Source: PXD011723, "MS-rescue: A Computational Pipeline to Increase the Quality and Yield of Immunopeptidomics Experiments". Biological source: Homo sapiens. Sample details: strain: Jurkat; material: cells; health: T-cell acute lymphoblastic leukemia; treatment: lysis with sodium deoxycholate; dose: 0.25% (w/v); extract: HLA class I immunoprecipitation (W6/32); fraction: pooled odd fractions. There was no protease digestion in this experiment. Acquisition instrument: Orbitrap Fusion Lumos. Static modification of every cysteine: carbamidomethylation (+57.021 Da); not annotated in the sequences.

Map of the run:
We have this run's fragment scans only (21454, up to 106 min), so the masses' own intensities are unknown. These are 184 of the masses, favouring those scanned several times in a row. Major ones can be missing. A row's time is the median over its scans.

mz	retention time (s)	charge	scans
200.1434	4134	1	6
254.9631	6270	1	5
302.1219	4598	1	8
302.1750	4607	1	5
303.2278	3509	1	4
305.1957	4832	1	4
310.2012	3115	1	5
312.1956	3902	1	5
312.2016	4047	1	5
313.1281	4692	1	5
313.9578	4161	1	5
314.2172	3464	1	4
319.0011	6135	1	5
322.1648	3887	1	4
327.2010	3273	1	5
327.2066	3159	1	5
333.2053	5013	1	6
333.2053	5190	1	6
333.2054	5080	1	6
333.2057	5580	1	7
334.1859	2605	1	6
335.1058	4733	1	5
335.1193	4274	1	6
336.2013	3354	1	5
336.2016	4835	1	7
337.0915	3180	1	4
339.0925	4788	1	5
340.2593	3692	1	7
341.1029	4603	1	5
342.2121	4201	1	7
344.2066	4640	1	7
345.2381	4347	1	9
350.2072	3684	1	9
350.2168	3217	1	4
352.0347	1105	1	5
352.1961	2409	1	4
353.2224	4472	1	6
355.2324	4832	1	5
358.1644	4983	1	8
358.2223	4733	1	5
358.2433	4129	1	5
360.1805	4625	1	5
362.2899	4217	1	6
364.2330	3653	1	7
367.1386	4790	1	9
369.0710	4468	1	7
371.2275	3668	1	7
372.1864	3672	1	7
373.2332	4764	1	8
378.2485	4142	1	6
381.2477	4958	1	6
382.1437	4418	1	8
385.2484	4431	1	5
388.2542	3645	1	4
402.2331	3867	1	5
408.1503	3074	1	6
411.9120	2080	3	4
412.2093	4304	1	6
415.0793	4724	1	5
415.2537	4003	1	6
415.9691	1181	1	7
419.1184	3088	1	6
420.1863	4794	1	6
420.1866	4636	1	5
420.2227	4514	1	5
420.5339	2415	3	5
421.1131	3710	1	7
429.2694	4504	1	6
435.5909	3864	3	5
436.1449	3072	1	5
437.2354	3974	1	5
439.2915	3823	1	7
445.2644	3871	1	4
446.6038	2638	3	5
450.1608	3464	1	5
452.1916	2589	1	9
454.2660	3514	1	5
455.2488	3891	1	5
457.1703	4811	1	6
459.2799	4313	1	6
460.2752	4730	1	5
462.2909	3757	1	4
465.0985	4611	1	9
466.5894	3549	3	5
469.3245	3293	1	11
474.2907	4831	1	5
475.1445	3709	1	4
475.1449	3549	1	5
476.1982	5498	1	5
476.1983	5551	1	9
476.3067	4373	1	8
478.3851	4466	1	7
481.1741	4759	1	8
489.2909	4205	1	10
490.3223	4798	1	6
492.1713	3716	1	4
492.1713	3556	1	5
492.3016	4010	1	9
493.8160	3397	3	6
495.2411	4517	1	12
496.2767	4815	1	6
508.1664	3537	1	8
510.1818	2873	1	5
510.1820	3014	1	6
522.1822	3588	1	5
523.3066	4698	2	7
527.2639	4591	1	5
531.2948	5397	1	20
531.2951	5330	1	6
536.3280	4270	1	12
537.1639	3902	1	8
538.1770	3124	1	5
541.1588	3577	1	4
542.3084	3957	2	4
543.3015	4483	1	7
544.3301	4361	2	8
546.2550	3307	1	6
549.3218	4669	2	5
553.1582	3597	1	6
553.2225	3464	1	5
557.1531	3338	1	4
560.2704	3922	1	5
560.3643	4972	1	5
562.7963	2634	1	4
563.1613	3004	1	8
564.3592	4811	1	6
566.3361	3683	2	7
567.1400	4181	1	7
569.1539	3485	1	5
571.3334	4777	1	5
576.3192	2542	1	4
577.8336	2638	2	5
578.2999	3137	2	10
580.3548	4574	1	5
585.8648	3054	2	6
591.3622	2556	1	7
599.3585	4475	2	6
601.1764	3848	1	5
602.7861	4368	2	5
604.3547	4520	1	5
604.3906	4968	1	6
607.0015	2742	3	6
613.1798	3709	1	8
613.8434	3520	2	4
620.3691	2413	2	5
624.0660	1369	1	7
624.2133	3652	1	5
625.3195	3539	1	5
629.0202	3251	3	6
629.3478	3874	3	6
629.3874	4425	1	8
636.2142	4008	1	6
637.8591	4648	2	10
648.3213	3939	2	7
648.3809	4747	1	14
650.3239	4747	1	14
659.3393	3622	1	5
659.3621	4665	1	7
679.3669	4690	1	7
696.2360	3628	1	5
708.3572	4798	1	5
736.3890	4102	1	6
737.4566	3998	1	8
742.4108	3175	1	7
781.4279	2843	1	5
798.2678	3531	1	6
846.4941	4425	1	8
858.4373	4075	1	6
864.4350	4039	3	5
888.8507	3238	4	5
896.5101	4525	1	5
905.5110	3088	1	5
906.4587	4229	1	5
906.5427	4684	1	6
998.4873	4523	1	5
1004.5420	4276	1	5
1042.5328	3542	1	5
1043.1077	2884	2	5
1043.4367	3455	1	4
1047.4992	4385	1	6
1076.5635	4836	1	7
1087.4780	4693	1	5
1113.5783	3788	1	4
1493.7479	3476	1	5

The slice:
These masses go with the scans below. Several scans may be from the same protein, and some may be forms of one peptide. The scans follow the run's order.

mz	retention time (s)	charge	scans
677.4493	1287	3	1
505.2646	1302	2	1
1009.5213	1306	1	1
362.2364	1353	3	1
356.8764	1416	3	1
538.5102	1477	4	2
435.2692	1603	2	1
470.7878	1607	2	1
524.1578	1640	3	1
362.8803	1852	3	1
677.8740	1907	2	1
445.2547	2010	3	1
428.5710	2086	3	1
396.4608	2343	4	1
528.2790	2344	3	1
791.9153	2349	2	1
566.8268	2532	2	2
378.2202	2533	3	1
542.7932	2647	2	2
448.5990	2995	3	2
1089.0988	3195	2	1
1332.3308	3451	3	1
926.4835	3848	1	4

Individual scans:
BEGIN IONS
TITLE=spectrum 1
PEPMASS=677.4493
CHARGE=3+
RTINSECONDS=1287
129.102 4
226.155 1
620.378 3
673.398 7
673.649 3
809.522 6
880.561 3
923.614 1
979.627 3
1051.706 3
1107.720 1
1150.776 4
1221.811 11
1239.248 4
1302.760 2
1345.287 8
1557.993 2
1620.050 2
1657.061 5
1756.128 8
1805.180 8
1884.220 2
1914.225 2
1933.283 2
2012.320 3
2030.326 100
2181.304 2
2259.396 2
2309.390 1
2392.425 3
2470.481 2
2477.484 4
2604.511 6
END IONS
What each peak is:
y8+ 809.52
y9+ 880.56
y10+ 979.63
y11+ 1107.72
y18+ 1805.18
y19+ 1933.28
b2+ 226.16
b9+ 923.61
b10+ 1051.71
b11+ 1150.78
b12+ 1221.81
b16+ 1557.99
b17+ 1657.06
b18+ 1756.13
b19+ 1884.22
y1-H2O+ 129.10
prec+ 2030.33
First choice: PKGKKAKGKKVAPAPAVVKK (very strong)

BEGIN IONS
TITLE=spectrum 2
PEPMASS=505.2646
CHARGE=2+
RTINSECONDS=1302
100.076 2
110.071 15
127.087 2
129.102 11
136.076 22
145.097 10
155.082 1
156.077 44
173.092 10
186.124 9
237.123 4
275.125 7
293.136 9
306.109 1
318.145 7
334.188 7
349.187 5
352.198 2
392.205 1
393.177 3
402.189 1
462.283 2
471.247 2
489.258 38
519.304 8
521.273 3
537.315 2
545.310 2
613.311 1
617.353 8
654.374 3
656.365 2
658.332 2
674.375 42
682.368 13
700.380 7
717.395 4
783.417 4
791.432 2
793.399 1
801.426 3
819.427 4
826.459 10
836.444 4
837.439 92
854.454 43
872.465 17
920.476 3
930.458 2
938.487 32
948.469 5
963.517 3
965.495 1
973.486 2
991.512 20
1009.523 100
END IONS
What each peak is:
y1+ 156.08
y2+ 293.14
y3+ 392.21
y4+ 489.26
y5+ 617.35
y6+ 674.38
y7+ 837.44
y8+ 938.49
b2+ 173.09
b4+ 393.18
b5+ 521.27
b7+ 717.40
b8+ 854.45
y2-H2O+ 275.13
y4-H2O+ 471.25
y8-H2O+ 920.48
b2-H2O+ 155.08
b3-H2O+ 318.15
b8-H2O+ 836.44
a2+ 145.10
a8+ 826.46
prec+ 1009.52
internal-GK 186.12
internal-PVH 334.19
internal-YGK 349.19
internal-KPVH 462.28
H immonium 110.07
Y immonium 136.08
First choice: ATYGKPVHH (very strong)

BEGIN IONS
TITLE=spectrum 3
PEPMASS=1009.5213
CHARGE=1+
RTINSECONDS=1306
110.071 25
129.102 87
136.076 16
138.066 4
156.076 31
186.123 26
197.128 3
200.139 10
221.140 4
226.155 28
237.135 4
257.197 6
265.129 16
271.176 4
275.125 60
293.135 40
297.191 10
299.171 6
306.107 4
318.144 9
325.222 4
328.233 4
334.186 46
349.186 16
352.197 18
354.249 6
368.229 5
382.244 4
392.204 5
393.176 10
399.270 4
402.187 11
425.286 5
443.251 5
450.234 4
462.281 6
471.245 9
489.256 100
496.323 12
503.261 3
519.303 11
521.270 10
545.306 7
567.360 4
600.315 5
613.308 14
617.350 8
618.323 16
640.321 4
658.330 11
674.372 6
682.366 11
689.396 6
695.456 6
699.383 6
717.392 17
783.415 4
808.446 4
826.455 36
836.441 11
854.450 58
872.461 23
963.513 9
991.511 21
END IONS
Same neutral mass as scan 2, in a different charge state and at about the same time. Recurring here: that scan's b7+, b8+, y1+, y2+, y3+, y4+, y5+ and y6+.
What each peak is:
y1+ 156.08
y2+ 293.14
y3+ 392.20
y4+ 489.26
y5+ 617.35
y6+ 674.37
b4+ 393.18
b5+ 521.27
b6+ 618.32
b7+ 717.39
b8+ 854.45
y1-H2O+ 138.07
y2-H2O+ 275.13
y4-H2O+ 471.25
b5-H2O+ 503.26
b6-H2O+ 600.32
b7-H2O+ 699.38
b8-H2O+ 836.44
a7+ 689.40
a8+ 826.46
prec-H2O+ 991.51
internal-KPV 325.22
internal-PVH 334.19
internal-YGK 349.19
internal-GKPV 382.24
internal-TYGK 450.23
internal-KPVH 462.28
H immonium 110.07
Y immonium 136.08
First choice: ATYGKPVHH (very strong)

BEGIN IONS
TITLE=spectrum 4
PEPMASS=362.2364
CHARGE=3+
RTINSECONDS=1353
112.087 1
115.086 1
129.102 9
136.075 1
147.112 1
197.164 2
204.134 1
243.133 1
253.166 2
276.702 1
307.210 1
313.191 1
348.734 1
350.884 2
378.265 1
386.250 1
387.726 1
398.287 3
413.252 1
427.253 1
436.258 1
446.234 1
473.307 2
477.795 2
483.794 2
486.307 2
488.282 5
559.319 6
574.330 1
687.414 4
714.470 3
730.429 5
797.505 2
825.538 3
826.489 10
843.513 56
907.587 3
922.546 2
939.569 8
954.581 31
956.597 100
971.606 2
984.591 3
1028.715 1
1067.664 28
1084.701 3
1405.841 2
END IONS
What each peak is:
y4+ 488.28
y5+ 559.32
y6+ 687.41
y7+ 843.51
y8+ 956.60
b3+ 398.29
y2-H2O+ 243.13
y7-NH3+ 826.49
y7-H2O++ 413.25
y8-NH3+ 939.57
R-NH3 immonium 112.09
First choice: KIRKAAREL (very strong)

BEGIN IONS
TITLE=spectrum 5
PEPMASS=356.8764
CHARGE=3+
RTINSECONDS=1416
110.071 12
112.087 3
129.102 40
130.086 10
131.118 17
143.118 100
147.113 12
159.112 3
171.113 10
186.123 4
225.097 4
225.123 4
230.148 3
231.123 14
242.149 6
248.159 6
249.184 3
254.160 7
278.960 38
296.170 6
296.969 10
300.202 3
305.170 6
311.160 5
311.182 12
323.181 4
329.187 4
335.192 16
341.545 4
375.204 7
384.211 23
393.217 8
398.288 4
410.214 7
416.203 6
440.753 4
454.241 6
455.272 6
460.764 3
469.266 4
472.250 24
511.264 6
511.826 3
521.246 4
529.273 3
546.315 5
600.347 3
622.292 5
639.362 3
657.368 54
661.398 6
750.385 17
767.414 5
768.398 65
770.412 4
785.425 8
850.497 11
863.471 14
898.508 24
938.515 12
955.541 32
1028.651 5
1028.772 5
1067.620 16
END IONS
What each peak is:
y1+ 147.11
y2+ 248.16
y3+ 335.19
y4+ 472.25
y5+ 600.35
y6+ 657.37
y6++ 329.19
y7+ 785.43
y7++ 393.22
y8+ 898.51
b2+ 171.11
y1-H2O+ 129.10
y1-NH3+ 130.09
y2-H2O+ 230.15
y4-H2O+ 454.24
y6-H2O+ 639.36
y7-H2O+ 767.41
y7-NH3+ 768.40
y7-H2O++ 384.21
y8-H2O++ 440.75
a2+ 143.12
internal-GK 186.12
internal-HS 225.10
internal-LQ 242.15
internal-GKH 323.18
internal-GKHS 410.21
H immonium 110.07
First choice: GLLQGKHSTK (very strong)

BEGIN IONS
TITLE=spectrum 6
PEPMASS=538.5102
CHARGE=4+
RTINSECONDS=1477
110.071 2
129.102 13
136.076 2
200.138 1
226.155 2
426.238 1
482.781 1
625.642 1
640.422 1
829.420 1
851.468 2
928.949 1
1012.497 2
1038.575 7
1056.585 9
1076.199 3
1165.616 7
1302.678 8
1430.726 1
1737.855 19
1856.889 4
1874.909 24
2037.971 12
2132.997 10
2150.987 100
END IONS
What each peak is:
y11+ 1165.62
y12+ 1302.68
y14+ 1430.73
y17+ 1737.86
y18+ 1874.91
y18+++ 625.64
y19+ 2037.97
y18-H2O+ 1856.89
y18-H2O++ 928.95
H immonium 110.07
Y immonium 136.08
First choice: [+42.0106]-AYHSGYGAHGSKHRARAAPD (strong)

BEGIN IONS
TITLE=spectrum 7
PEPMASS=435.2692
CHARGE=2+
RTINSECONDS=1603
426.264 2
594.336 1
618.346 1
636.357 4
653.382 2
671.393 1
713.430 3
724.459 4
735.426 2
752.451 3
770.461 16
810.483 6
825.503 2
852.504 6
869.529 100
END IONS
What each peak is:
y7+ 713.43
b6+ 653.38
b7+ 752.45
b6-NH3+ 636.36
b7-NH3+ 735.43
a7+ 724.46
prec-H2O++ 426.26
prec+ 869.53
First choice: RPRAATVV (strong)

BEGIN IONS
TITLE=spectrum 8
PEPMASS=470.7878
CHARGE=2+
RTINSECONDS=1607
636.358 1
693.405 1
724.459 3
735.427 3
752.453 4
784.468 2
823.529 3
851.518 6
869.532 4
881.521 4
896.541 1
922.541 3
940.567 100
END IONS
What each peak is:
y8+ 784.47
b7+ 752.45
b8+ 851.52
b6-NH3+ 636.36
b7-NH3+ 735.43
a7+ 724.46
a8+ 823.53
prec+ 940.57
First choice: RPRAATVVA (strong)

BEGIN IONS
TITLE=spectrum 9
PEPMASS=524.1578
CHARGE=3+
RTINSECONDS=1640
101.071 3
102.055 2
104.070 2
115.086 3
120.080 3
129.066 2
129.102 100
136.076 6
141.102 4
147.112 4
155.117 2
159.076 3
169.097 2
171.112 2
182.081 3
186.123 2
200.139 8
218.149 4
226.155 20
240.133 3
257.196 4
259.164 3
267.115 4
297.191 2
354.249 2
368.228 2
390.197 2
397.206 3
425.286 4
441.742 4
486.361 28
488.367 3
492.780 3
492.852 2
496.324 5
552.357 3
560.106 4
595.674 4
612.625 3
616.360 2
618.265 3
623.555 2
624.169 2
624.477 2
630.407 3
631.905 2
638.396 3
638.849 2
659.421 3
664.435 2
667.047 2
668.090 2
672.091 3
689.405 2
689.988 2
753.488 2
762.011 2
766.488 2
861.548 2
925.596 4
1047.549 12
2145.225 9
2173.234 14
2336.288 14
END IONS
What each peak is: none
First choice: no reliable match

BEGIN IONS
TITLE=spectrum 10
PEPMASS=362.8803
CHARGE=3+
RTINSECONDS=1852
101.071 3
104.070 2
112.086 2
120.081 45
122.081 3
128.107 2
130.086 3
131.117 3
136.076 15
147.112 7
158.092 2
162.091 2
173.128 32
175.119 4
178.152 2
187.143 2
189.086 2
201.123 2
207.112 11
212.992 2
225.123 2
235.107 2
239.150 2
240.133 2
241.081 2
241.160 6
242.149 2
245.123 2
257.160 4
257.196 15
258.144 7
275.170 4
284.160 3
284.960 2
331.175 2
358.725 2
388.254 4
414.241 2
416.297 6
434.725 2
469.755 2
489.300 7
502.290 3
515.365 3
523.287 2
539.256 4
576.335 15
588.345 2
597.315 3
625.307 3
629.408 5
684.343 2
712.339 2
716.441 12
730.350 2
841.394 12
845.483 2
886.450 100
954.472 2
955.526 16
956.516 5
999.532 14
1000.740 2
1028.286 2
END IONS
What each peak is:
y1+ 147.11
y3+ 416.30
y4+ 515.37
y5+ 629.41
y6+ 716.44
y6++ 358.73
y7+ 845.48
b2+ 242.15
y1-NH3+ 130.09
y7-H2O++ 414.24
y8-H2O+ 955.53
y8-NH3+ 956.52
b2-NH3+ 225.12
Q immonium 101.07
R-NH3 immonium 112.09
First choice: LQESNVRLK (very strong)

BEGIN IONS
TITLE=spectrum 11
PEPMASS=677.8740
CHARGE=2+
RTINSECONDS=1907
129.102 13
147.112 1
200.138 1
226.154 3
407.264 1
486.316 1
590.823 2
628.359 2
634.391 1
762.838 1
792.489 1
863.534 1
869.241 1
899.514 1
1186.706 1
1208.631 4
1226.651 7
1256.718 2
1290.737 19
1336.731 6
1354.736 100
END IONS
What each peak is:
y1+ 147.11
y3+ 407.26
y5+ 634.39
y7+ 863.53
y10+ 1226.65
b10+ 1208.63
y1-H2O+ 129.10
prec+ 1354.74
First choice: KSM[+15.9949]ETKVQFLK (strong)

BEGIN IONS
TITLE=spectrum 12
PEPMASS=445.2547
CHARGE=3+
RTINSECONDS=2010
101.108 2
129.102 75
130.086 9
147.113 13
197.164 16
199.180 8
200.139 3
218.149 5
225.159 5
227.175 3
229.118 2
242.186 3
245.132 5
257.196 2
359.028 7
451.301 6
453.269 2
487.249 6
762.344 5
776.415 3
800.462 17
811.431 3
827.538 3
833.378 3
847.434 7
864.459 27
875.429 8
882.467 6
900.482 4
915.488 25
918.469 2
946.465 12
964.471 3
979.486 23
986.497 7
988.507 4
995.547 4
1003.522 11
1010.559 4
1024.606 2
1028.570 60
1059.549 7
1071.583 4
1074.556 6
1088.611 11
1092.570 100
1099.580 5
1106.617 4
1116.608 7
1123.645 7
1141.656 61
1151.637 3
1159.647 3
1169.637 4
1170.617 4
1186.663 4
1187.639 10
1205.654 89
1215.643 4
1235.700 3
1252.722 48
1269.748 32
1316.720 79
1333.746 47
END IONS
What each peak is:
y1+ 147.11
y2+ 218.15
y7+ 864.46
y8+ 979.49
y9+ 1092.57
y10+ 1205.65
b2+ 242.19
b8+ 1003.52
b9+ 1116.61
b10+ 1187.64
y1-H2O+ 129.10
y1-NH3+ 130.09
y2-H2O+ 200.14
y7-CH4SO+ 800.46
y7-NH3+ 847.43
y8-CH4SO+ 915.49
y9-CH4SO+ 1028.57
y9-H2O+ 1074.56
y10-CH4SO+ 1141.66
b2-NH3+ 225.16
b4-NH3+ 453.27
b8-NH3+ 986.50
b9-NH3+ 1099.58
b10-CH4SO+ 1123.65
b10-H2O+ 1169.64
b10-NH3+ 1170.62
a1+ 101.11
a9+ 1088.61
a10+ 1159.65
prec+ 1333.75
First choice: KILDTERM[+15.9949]LAK (very strong)

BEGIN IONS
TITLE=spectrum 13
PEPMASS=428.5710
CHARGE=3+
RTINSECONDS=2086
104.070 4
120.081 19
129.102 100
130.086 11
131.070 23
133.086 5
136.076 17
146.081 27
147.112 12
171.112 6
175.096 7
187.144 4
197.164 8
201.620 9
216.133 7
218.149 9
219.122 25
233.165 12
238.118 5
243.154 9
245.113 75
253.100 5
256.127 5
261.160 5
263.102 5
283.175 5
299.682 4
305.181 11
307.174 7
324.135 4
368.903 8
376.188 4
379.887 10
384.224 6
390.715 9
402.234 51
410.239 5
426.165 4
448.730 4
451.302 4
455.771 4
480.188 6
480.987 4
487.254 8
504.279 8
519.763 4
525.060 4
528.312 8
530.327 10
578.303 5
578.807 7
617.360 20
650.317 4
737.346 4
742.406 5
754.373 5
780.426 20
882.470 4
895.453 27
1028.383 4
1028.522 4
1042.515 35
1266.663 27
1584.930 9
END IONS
What each peak is:
y1+ 147.11
y2+ 218.15
y3+ 305.18
y4+ 402.23
y4++ 201.62
y5+ 530.33
y6+ 617.36
y7+ 780.43
y7++ 390.72
y8+ 895.45
y9+ 1042.52
y10++ 578.30
b4+ 504.28
b6+ 754.37
b7+ 882.47
y1-H2O+ 129.10
y1-NH3+ 130.09
y4-H2O+ 384.22
b4-NH3+ 487.25
b5-NH3+ 650.32
b6-NH3+ 737.35
internal-PSA-H2O 238.12
internal-PSA 256.13
internal-LFD 376.19
internal-FDY 426.17
F immonium 120.08
Y immonium 136.08
First choice: KLFDYSKPSAK (very strong)

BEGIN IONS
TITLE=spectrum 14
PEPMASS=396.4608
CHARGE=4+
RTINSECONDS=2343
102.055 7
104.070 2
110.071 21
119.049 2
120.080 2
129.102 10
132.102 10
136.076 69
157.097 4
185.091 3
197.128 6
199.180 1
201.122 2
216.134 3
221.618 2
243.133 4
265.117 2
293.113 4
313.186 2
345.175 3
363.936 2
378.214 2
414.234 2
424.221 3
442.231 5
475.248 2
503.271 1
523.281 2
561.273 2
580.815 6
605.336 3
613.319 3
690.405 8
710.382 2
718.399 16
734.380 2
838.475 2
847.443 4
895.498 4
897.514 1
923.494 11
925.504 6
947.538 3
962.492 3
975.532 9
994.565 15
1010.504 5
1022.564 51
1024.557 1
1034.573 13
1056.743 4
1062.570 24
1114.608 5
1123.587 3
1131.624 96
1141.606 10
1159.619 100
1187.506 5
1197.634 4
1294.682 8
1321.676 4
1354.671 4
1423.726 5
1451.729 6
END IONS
What each peak is:
y1+ 132.10
y4+ 561.27
y9+ 1141.61
y10+++ 424.22
b2+ 185.09
b3+ 313.19
b3++ 157.10
b4+ 442.23
b4++ 221.62
b8+ 923.49
b9+ 1022.56
b10+ 1159.62
b12+ 1451.73
y2-H2O+ 243.13
y9-H2O+ 1123.59
y12-H2O++ 734.38
b9-NH3++ 503.27
a4+ 414.23
a8+ 895.50
a9+ 994.57
a10+ 1131.62
a12+ 1423.73
internal-SK 216.13
internal-YE-CO 265.12
internal-YE 293.11
internal-SKE 345.18
internal-PERVVH 718.40
E immonium 102.06
H immonium 110.07
Y immonium 136.08
First choice: PSKEPERVVHYEI (very strong)

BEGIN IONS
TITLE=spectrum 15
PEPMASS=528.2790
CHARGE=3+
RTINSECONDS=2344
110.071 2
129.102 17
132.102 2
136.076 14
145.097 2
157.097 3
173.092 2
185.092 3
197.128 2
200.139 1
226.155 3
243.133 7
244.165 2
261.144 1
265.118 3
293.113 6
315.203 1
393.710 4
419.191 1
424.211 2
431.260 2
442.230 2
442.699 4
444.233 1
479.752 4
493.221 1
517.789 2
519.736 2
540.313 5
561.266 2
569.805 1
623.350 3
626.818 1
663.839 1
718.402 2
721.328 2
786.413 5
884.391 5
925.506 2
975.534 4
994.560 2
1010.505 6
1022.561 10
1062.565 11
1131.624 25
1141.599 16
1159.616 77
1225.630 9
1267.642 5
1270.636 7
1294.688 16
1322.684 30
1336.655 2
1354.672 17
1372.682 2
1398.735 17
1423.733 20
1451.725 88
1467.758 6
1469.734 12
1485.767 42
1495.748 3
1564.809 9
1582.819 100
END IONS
The same neutral mass as scan 14, at another charge and at about the same time. The peaks in common include that scan's b3++, b4+, b9+, b10+, b12+, y1+, y4+ and y9+.
What each peak is:
y1+ 132.10
y2+ 261.14
y3+ 424.21
y4+ 561.27
y9+ 1141.60
y10+ 1270.64
y11+ 1398.74
y12+ 1485.77
b2+ 185.09
b3++ 157.10
b4+ 442.23
b9+ 1022.56
b10+ 1159.62
b11+ 1322.68
b12+ 1451.73
y2-H2O+ 243.13
y10-H2O++ 626.82
y12-H2O+ 1467.76
a9+ 994.56
a10+ 1131.62
a11+ 1294.69
a12+ 1423.73
prec+ 1582.82
internal-YE-CO 265.12
internal-YE 293.11
internal-PERVVH 718.40
H immonium 110.07
Y immonium 136.08
First choice: PSKEPERVVHYEI (very strong)

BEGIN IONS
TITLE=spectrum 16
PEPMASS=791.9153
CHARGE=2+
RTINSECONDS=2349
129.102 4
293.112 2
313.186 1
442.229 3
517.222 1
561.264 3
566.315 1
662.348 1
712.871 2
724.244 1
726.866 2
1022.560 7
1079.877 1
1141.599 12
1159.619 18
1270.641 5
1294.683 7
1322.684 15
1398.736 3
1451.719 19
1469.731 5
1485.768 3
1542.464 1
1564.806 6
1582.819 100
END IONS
The same neutral mass as scan 15, in a different charge state and at about the same time. The peaks in common include scan 15's b10+, b11+, b12+, y4+, y9+, y10+, y11+ and y12+.
What each peak is:
y4+ 561.26
y9+ 1141.60
y10+ 1270.64
y11+ 1398.74
y12+ 1485.77
b3+ 313.19
b4+ 442.23
b9+ 1022.56
b10+ 1159.62
b11+ 1322.68
b12+ 1451.72
a11+ 1294.68
prec+ 1582.82
First choice: PSKEPERVVHYEI (very strong)

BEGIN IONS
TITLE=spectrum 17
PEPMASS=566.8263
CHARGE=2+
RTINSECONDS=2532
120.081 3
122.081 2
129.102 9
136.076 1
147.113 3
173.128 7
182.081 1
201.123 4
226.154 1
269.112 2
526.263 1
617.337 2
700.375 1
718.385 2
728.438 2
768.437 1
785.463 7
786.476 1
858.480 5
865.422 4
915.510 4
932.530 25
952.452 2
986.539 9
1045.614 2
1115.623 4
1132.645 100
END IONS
What each peak is:
y1+ 147.11
y6+ 728.44
y7+ 785.46
y8+ 932.53
y9+ 1045.61
b2+ 201.12
b8+ 858.48
b9+ 986.54
y1-H2O+ 129.10
y7-NH3+ 768.44
y8-NH3+ 915.51
a2+ 173.13
prec+ 1132.65
F immonium 120.08
First choice: SLFGPRSLQK (very strong)
Apparently also in the isolation window: VRTPYTM[+15.9949]SY, charge 2, m/z 567.27; its peaks: y1+ 182.08, y2+ 269.11, b5+ 617.34, b6+ 718.39, b7+ 865.42, b8+ 952.45

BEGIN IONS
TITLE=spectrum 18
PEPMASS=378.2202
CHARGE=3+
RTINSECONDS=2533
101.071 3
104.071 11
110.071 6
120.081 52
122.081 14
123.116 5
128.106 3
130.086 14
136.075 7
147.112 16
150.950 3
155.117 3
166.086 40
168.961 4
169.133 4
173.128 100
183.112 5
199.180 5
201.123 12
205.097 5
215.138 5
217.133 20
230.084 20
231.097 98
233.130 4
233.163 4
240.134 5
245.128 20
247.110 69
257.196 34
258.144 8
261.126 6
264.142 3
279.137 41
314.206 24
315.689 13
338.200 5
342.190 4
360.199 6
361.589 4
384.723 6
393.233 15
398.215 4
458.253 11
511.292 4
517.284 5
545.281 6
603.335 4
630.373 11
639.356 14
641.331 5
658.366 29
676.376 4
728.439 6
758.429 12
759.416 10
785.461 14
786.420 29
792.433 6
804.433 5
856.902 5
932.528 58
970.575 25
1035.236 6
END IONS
Same neutral mass as scan 17, in a different charge state and at about the same time. Shared peaks include scan 17's b2+, y1+, y6+, y7+ and y8+.
What each peak is:
y1+ 147.11
y6+ 728.44
y7+ 785.46
y7++ 393.23
y8+ 932.53
b2+ 201.12
b6+ 658.37
y1-NH3+ 130.09
y2-NH3+ 258.14
y7-NH3++ 384.72
b2-H2O+ 183.11
a2+ 173.13
a6+ 630.37
internal-GPRS 398.22
internal-FGPR 458.25
Q immonium 101.07
F immonium 120.08
First choice: SLFGPRSLQK (very strong)

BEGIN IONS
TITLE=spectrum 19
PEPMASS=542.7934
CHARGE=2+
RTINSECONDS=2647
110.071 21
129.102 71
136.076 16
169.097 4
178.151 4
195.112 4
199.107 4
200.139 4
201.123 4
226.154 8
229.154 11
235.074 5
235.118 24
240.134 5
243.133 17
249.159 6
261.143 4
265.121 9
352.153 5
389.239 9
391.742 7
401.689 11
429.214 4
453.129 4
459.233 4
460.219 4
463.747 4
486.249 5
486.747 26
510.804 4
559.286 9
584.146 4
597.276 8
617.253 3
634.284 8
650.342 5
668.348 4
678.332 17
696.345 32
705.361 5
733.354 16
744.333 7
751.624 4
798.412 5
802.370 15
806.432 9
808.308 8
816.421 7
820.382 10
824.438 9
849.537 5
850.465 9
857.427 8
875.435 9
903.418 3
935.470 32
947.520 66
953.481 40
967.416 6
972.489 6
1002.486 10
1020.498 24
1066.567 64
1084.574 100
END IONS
What each peak is:
y2+ 261.14
y3+ 389.24
y7+ 850.47
y8+ 947.52
b2+ 235.12
b5+ 597.28
b6+ 696.35
b7+ 824.44
b8+ 953.48
y2-H2O+ 243.13
b6-H2O+ 678.33
b7-H2O+ 806.43
b8-H2O+ 935.47
a6+ 668.35
prec+ 1084.57
internal-PSFQ 460.22
internal-PSFQV 559.29
H immonium 110.07
First choice: HPSFQVKEL (very strong)

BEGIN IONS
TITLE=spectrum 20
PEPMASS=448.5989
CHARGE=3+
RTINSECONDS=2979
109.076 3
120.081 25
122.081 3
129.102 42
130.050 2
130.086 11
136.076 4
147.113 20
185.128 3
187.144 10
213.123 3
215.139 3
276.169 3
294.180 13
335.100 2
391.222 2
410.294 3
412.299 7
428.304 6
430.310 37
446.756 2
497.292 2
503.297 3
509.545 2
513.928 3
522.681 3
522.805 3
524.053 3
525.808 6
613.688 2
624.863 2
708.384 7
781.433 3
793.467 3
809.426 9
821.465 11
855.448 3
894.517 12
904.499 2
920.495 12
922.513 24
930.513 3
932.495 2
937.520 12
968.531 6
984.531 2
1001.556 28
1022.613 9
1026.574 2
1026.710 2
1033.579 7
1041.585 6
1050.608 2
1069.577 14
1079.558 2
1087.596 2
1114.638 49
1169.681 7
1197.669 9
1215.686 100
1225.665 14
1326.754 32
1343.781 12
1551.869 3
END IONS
What each peak is:
y1+ 147.11
y2+ 294.18
y7+ 930.51
y8+ 1001.56
y9+ 1114.64
y10+ 1215.69
b8+ 937.52
b9+ 1050.61
b9++ 525.81
b10+ 1197.67
y1-H2O+ 129.10
y1-NH3+ 130.09
y2-H2O+ 276.17
y8-NH3+ 984.53
b2-NH3+ 213.12
b8-NH3+ 920.50
b9-NH3+ 1033.58
a9+ 1022.61
a10+ 1169.68
prec+ 1343.78
internal-LA 185.13
internal-TL-CO 187.14
internal-TL 215.14
F immonium 120.08
Y immonium 136.08
First choice: KTLAYRGFIFK (very strong)

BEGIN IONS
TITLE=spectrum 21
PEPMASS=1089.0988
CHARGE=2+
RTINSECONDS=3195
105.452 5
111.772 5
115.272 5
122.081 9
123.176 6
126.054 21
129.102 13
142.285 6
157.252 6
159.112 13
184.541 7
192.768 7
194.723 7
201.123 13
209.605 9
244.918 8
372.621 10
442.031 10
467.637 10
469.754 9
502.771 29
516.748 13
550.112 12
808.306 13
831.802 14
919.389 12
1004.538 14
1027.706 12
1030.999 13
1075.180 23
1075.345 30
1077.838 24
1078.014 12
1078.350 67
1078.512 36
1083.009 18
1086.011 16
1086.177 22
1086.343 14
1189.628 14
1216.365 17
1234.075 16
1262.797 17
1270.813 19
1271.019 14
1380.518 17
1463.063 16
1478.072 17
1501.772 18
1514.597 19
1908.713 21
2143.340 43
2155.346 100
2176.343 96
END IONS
What each peak is: none
First choice: none found

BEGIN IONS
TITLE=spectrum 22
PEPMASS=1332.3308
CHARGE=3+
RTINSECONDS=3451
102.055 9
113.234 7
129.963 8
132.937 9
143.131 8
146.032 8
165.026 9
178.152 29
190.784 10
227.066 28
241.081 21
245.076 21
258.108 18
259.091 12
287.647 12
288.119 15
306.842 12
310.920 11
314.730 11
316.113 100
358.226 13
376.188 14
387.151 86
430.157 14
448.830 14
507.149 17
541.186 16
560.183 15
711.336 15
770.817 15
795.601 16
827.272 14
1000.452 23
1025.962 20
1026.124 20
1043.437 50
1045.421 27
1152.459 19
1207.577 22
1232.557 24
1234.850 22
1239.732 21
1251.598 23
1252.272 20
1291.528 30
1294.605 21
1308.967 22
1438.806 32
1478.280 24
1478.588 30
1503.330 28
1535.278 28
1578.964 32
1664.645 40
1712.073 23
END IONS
What each peak is: none
First choice: not identified

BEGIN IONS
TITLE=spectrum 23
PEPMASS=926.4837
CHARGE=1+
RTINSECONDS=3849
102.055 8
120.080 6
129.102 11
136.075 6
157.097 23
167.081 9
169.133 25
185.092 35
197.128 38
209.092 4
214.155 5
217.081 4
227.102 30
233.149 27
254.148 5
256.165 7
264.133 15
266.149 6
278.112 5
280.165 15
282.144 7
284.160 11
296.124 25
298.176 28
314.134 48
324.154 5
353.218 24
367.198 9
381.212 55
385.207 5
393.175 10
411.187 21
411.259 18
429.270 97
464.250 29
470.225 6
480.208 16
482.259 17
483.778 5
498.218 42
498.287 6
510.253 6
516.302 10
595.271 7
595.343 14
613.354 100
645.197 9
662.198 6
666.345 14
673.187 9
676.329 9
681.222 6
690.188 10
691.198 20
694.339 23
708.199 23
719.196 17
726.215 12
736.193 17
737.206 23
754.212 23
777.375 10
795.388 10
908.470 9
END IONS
What each peak is:
y2+ 233.15
y4+ 429.27
y5+ 516.30
y6+ 613.35
b2+ 185.09
b3+ 314.13
b4+ 411.19
b5+ 498.22
b6+ 595.27
b7+ 694.34
b8+ 795.39
y4-H2O+ 411.26
y5-H2O+ 498.29
y6-H2O+ 595.34
b4-H2O+ 393.18
b5-H2O+ 480.21
b7-H2O+ 676.33
b8-H2O+ 777.38
a2+ 157.10
a5+ 470.23
a7+ 666.35
prec-H2O+ 908.47
internal-PV-CO 169.13
internal-PV 197.13
internal-PE-H2O 209.09
internal-PE 227.10
internal-PSP-H2O 264.13
internal-SPV-H2O 266.15
internal-PVT-H2O 280.17
internal-PSP 282.14
internal-SPV 284.16
internal-PVT 298.18
internal-PEP 324.15
internal-PSPV 381.21
internal-SPVT 385.21
internal-PSPVT 482.26
E immonium 102.06
First choice: SPEPSPVTL (very strong)

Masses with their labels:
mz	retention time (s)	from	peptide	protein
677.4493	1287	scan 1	PKGKKAKGKKVAPAPAVVKK	RPL7A
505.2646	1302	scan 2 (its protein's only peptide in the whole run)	ATYGKPVHH	RPL15 (rests on one peptide)
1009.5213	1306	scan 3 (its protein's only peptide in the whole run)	ATYGKPVHH	RPL15 (rests on one peptide)
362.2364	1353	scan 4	KIRKAAREL	RPS9
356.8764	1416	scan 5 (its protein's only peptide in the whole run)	GLLQGKHSTK	PARP2 (rests on one peptide)
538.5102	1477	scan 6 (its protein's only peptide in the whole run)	[+42.0106]-AYHSGYGAHGSKHRARAAPD	YIF1A (rests on one peptide)
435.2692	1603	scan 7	RPRAATVV	PRKAR1B (or a close relative)
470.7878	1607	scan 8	RPRAATVVA	PRKAR1B (or a close relative)
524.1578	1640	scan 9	unassigned	-
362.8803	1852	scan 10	LQESNVRLK	SEPTIN6 (or a close relative)
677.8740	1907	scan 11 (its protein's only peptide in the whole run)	KSM[+15.9949]ETKVQFLK	CHI3L2 (rests on one peptide)
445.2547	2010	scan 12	KILDTERM[+15.9949]LAK	CSTF1
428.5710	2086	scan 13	KLFDYSKPSAK	CSTF1
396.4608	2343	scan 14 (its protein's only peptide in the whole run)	PSKEPERVVHYEI	NDUFB8 (rests on one peptide)
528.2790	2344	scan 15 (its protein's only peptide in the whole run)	PSKEPERVVHYEI	NDUFB8 (rests on one peptide)
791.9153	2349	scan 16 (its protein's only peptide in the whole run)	PSKEPERVVHYEI	NDUFB8 (rests on one peptide)
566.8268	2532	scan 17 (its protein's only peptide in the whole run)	SLFGPRSLQK	KIAA1191 (rests on one peptide)
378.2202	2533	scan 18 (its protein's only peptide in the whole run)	SLFGPRSLQK	KIAA1191 (rests on one peptide)
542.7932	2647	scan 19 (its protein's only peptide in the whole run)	HPSFQVKEL	NOC4L (rests on one peptide)
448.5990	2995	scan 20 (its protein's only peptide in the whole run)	KTLAYRGFIFK	ERI3 (rests on one peptide)
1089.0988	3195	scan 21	unassigned	-
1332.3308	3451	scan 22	unassigned	-
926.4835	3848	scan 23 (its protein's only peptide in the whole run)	SPEPSPVTL	BAZ1A (rests on one peptide)

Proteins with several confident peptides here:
- Scans 7 and 8: 2 peptides of cAMP-dependent protein kinase type I-beta regulatory subunit (PRKAR1B, P31321). These scans cover residues 333-341 of its 381 residues. Each could also come from a close relative.
- Scans 12 and 13: 2 peptides of Cleavage stimulation factor subunit 1 (CSTF1, Q05048). These scans cover residues 133-143 and 198-208 of its 431 residues.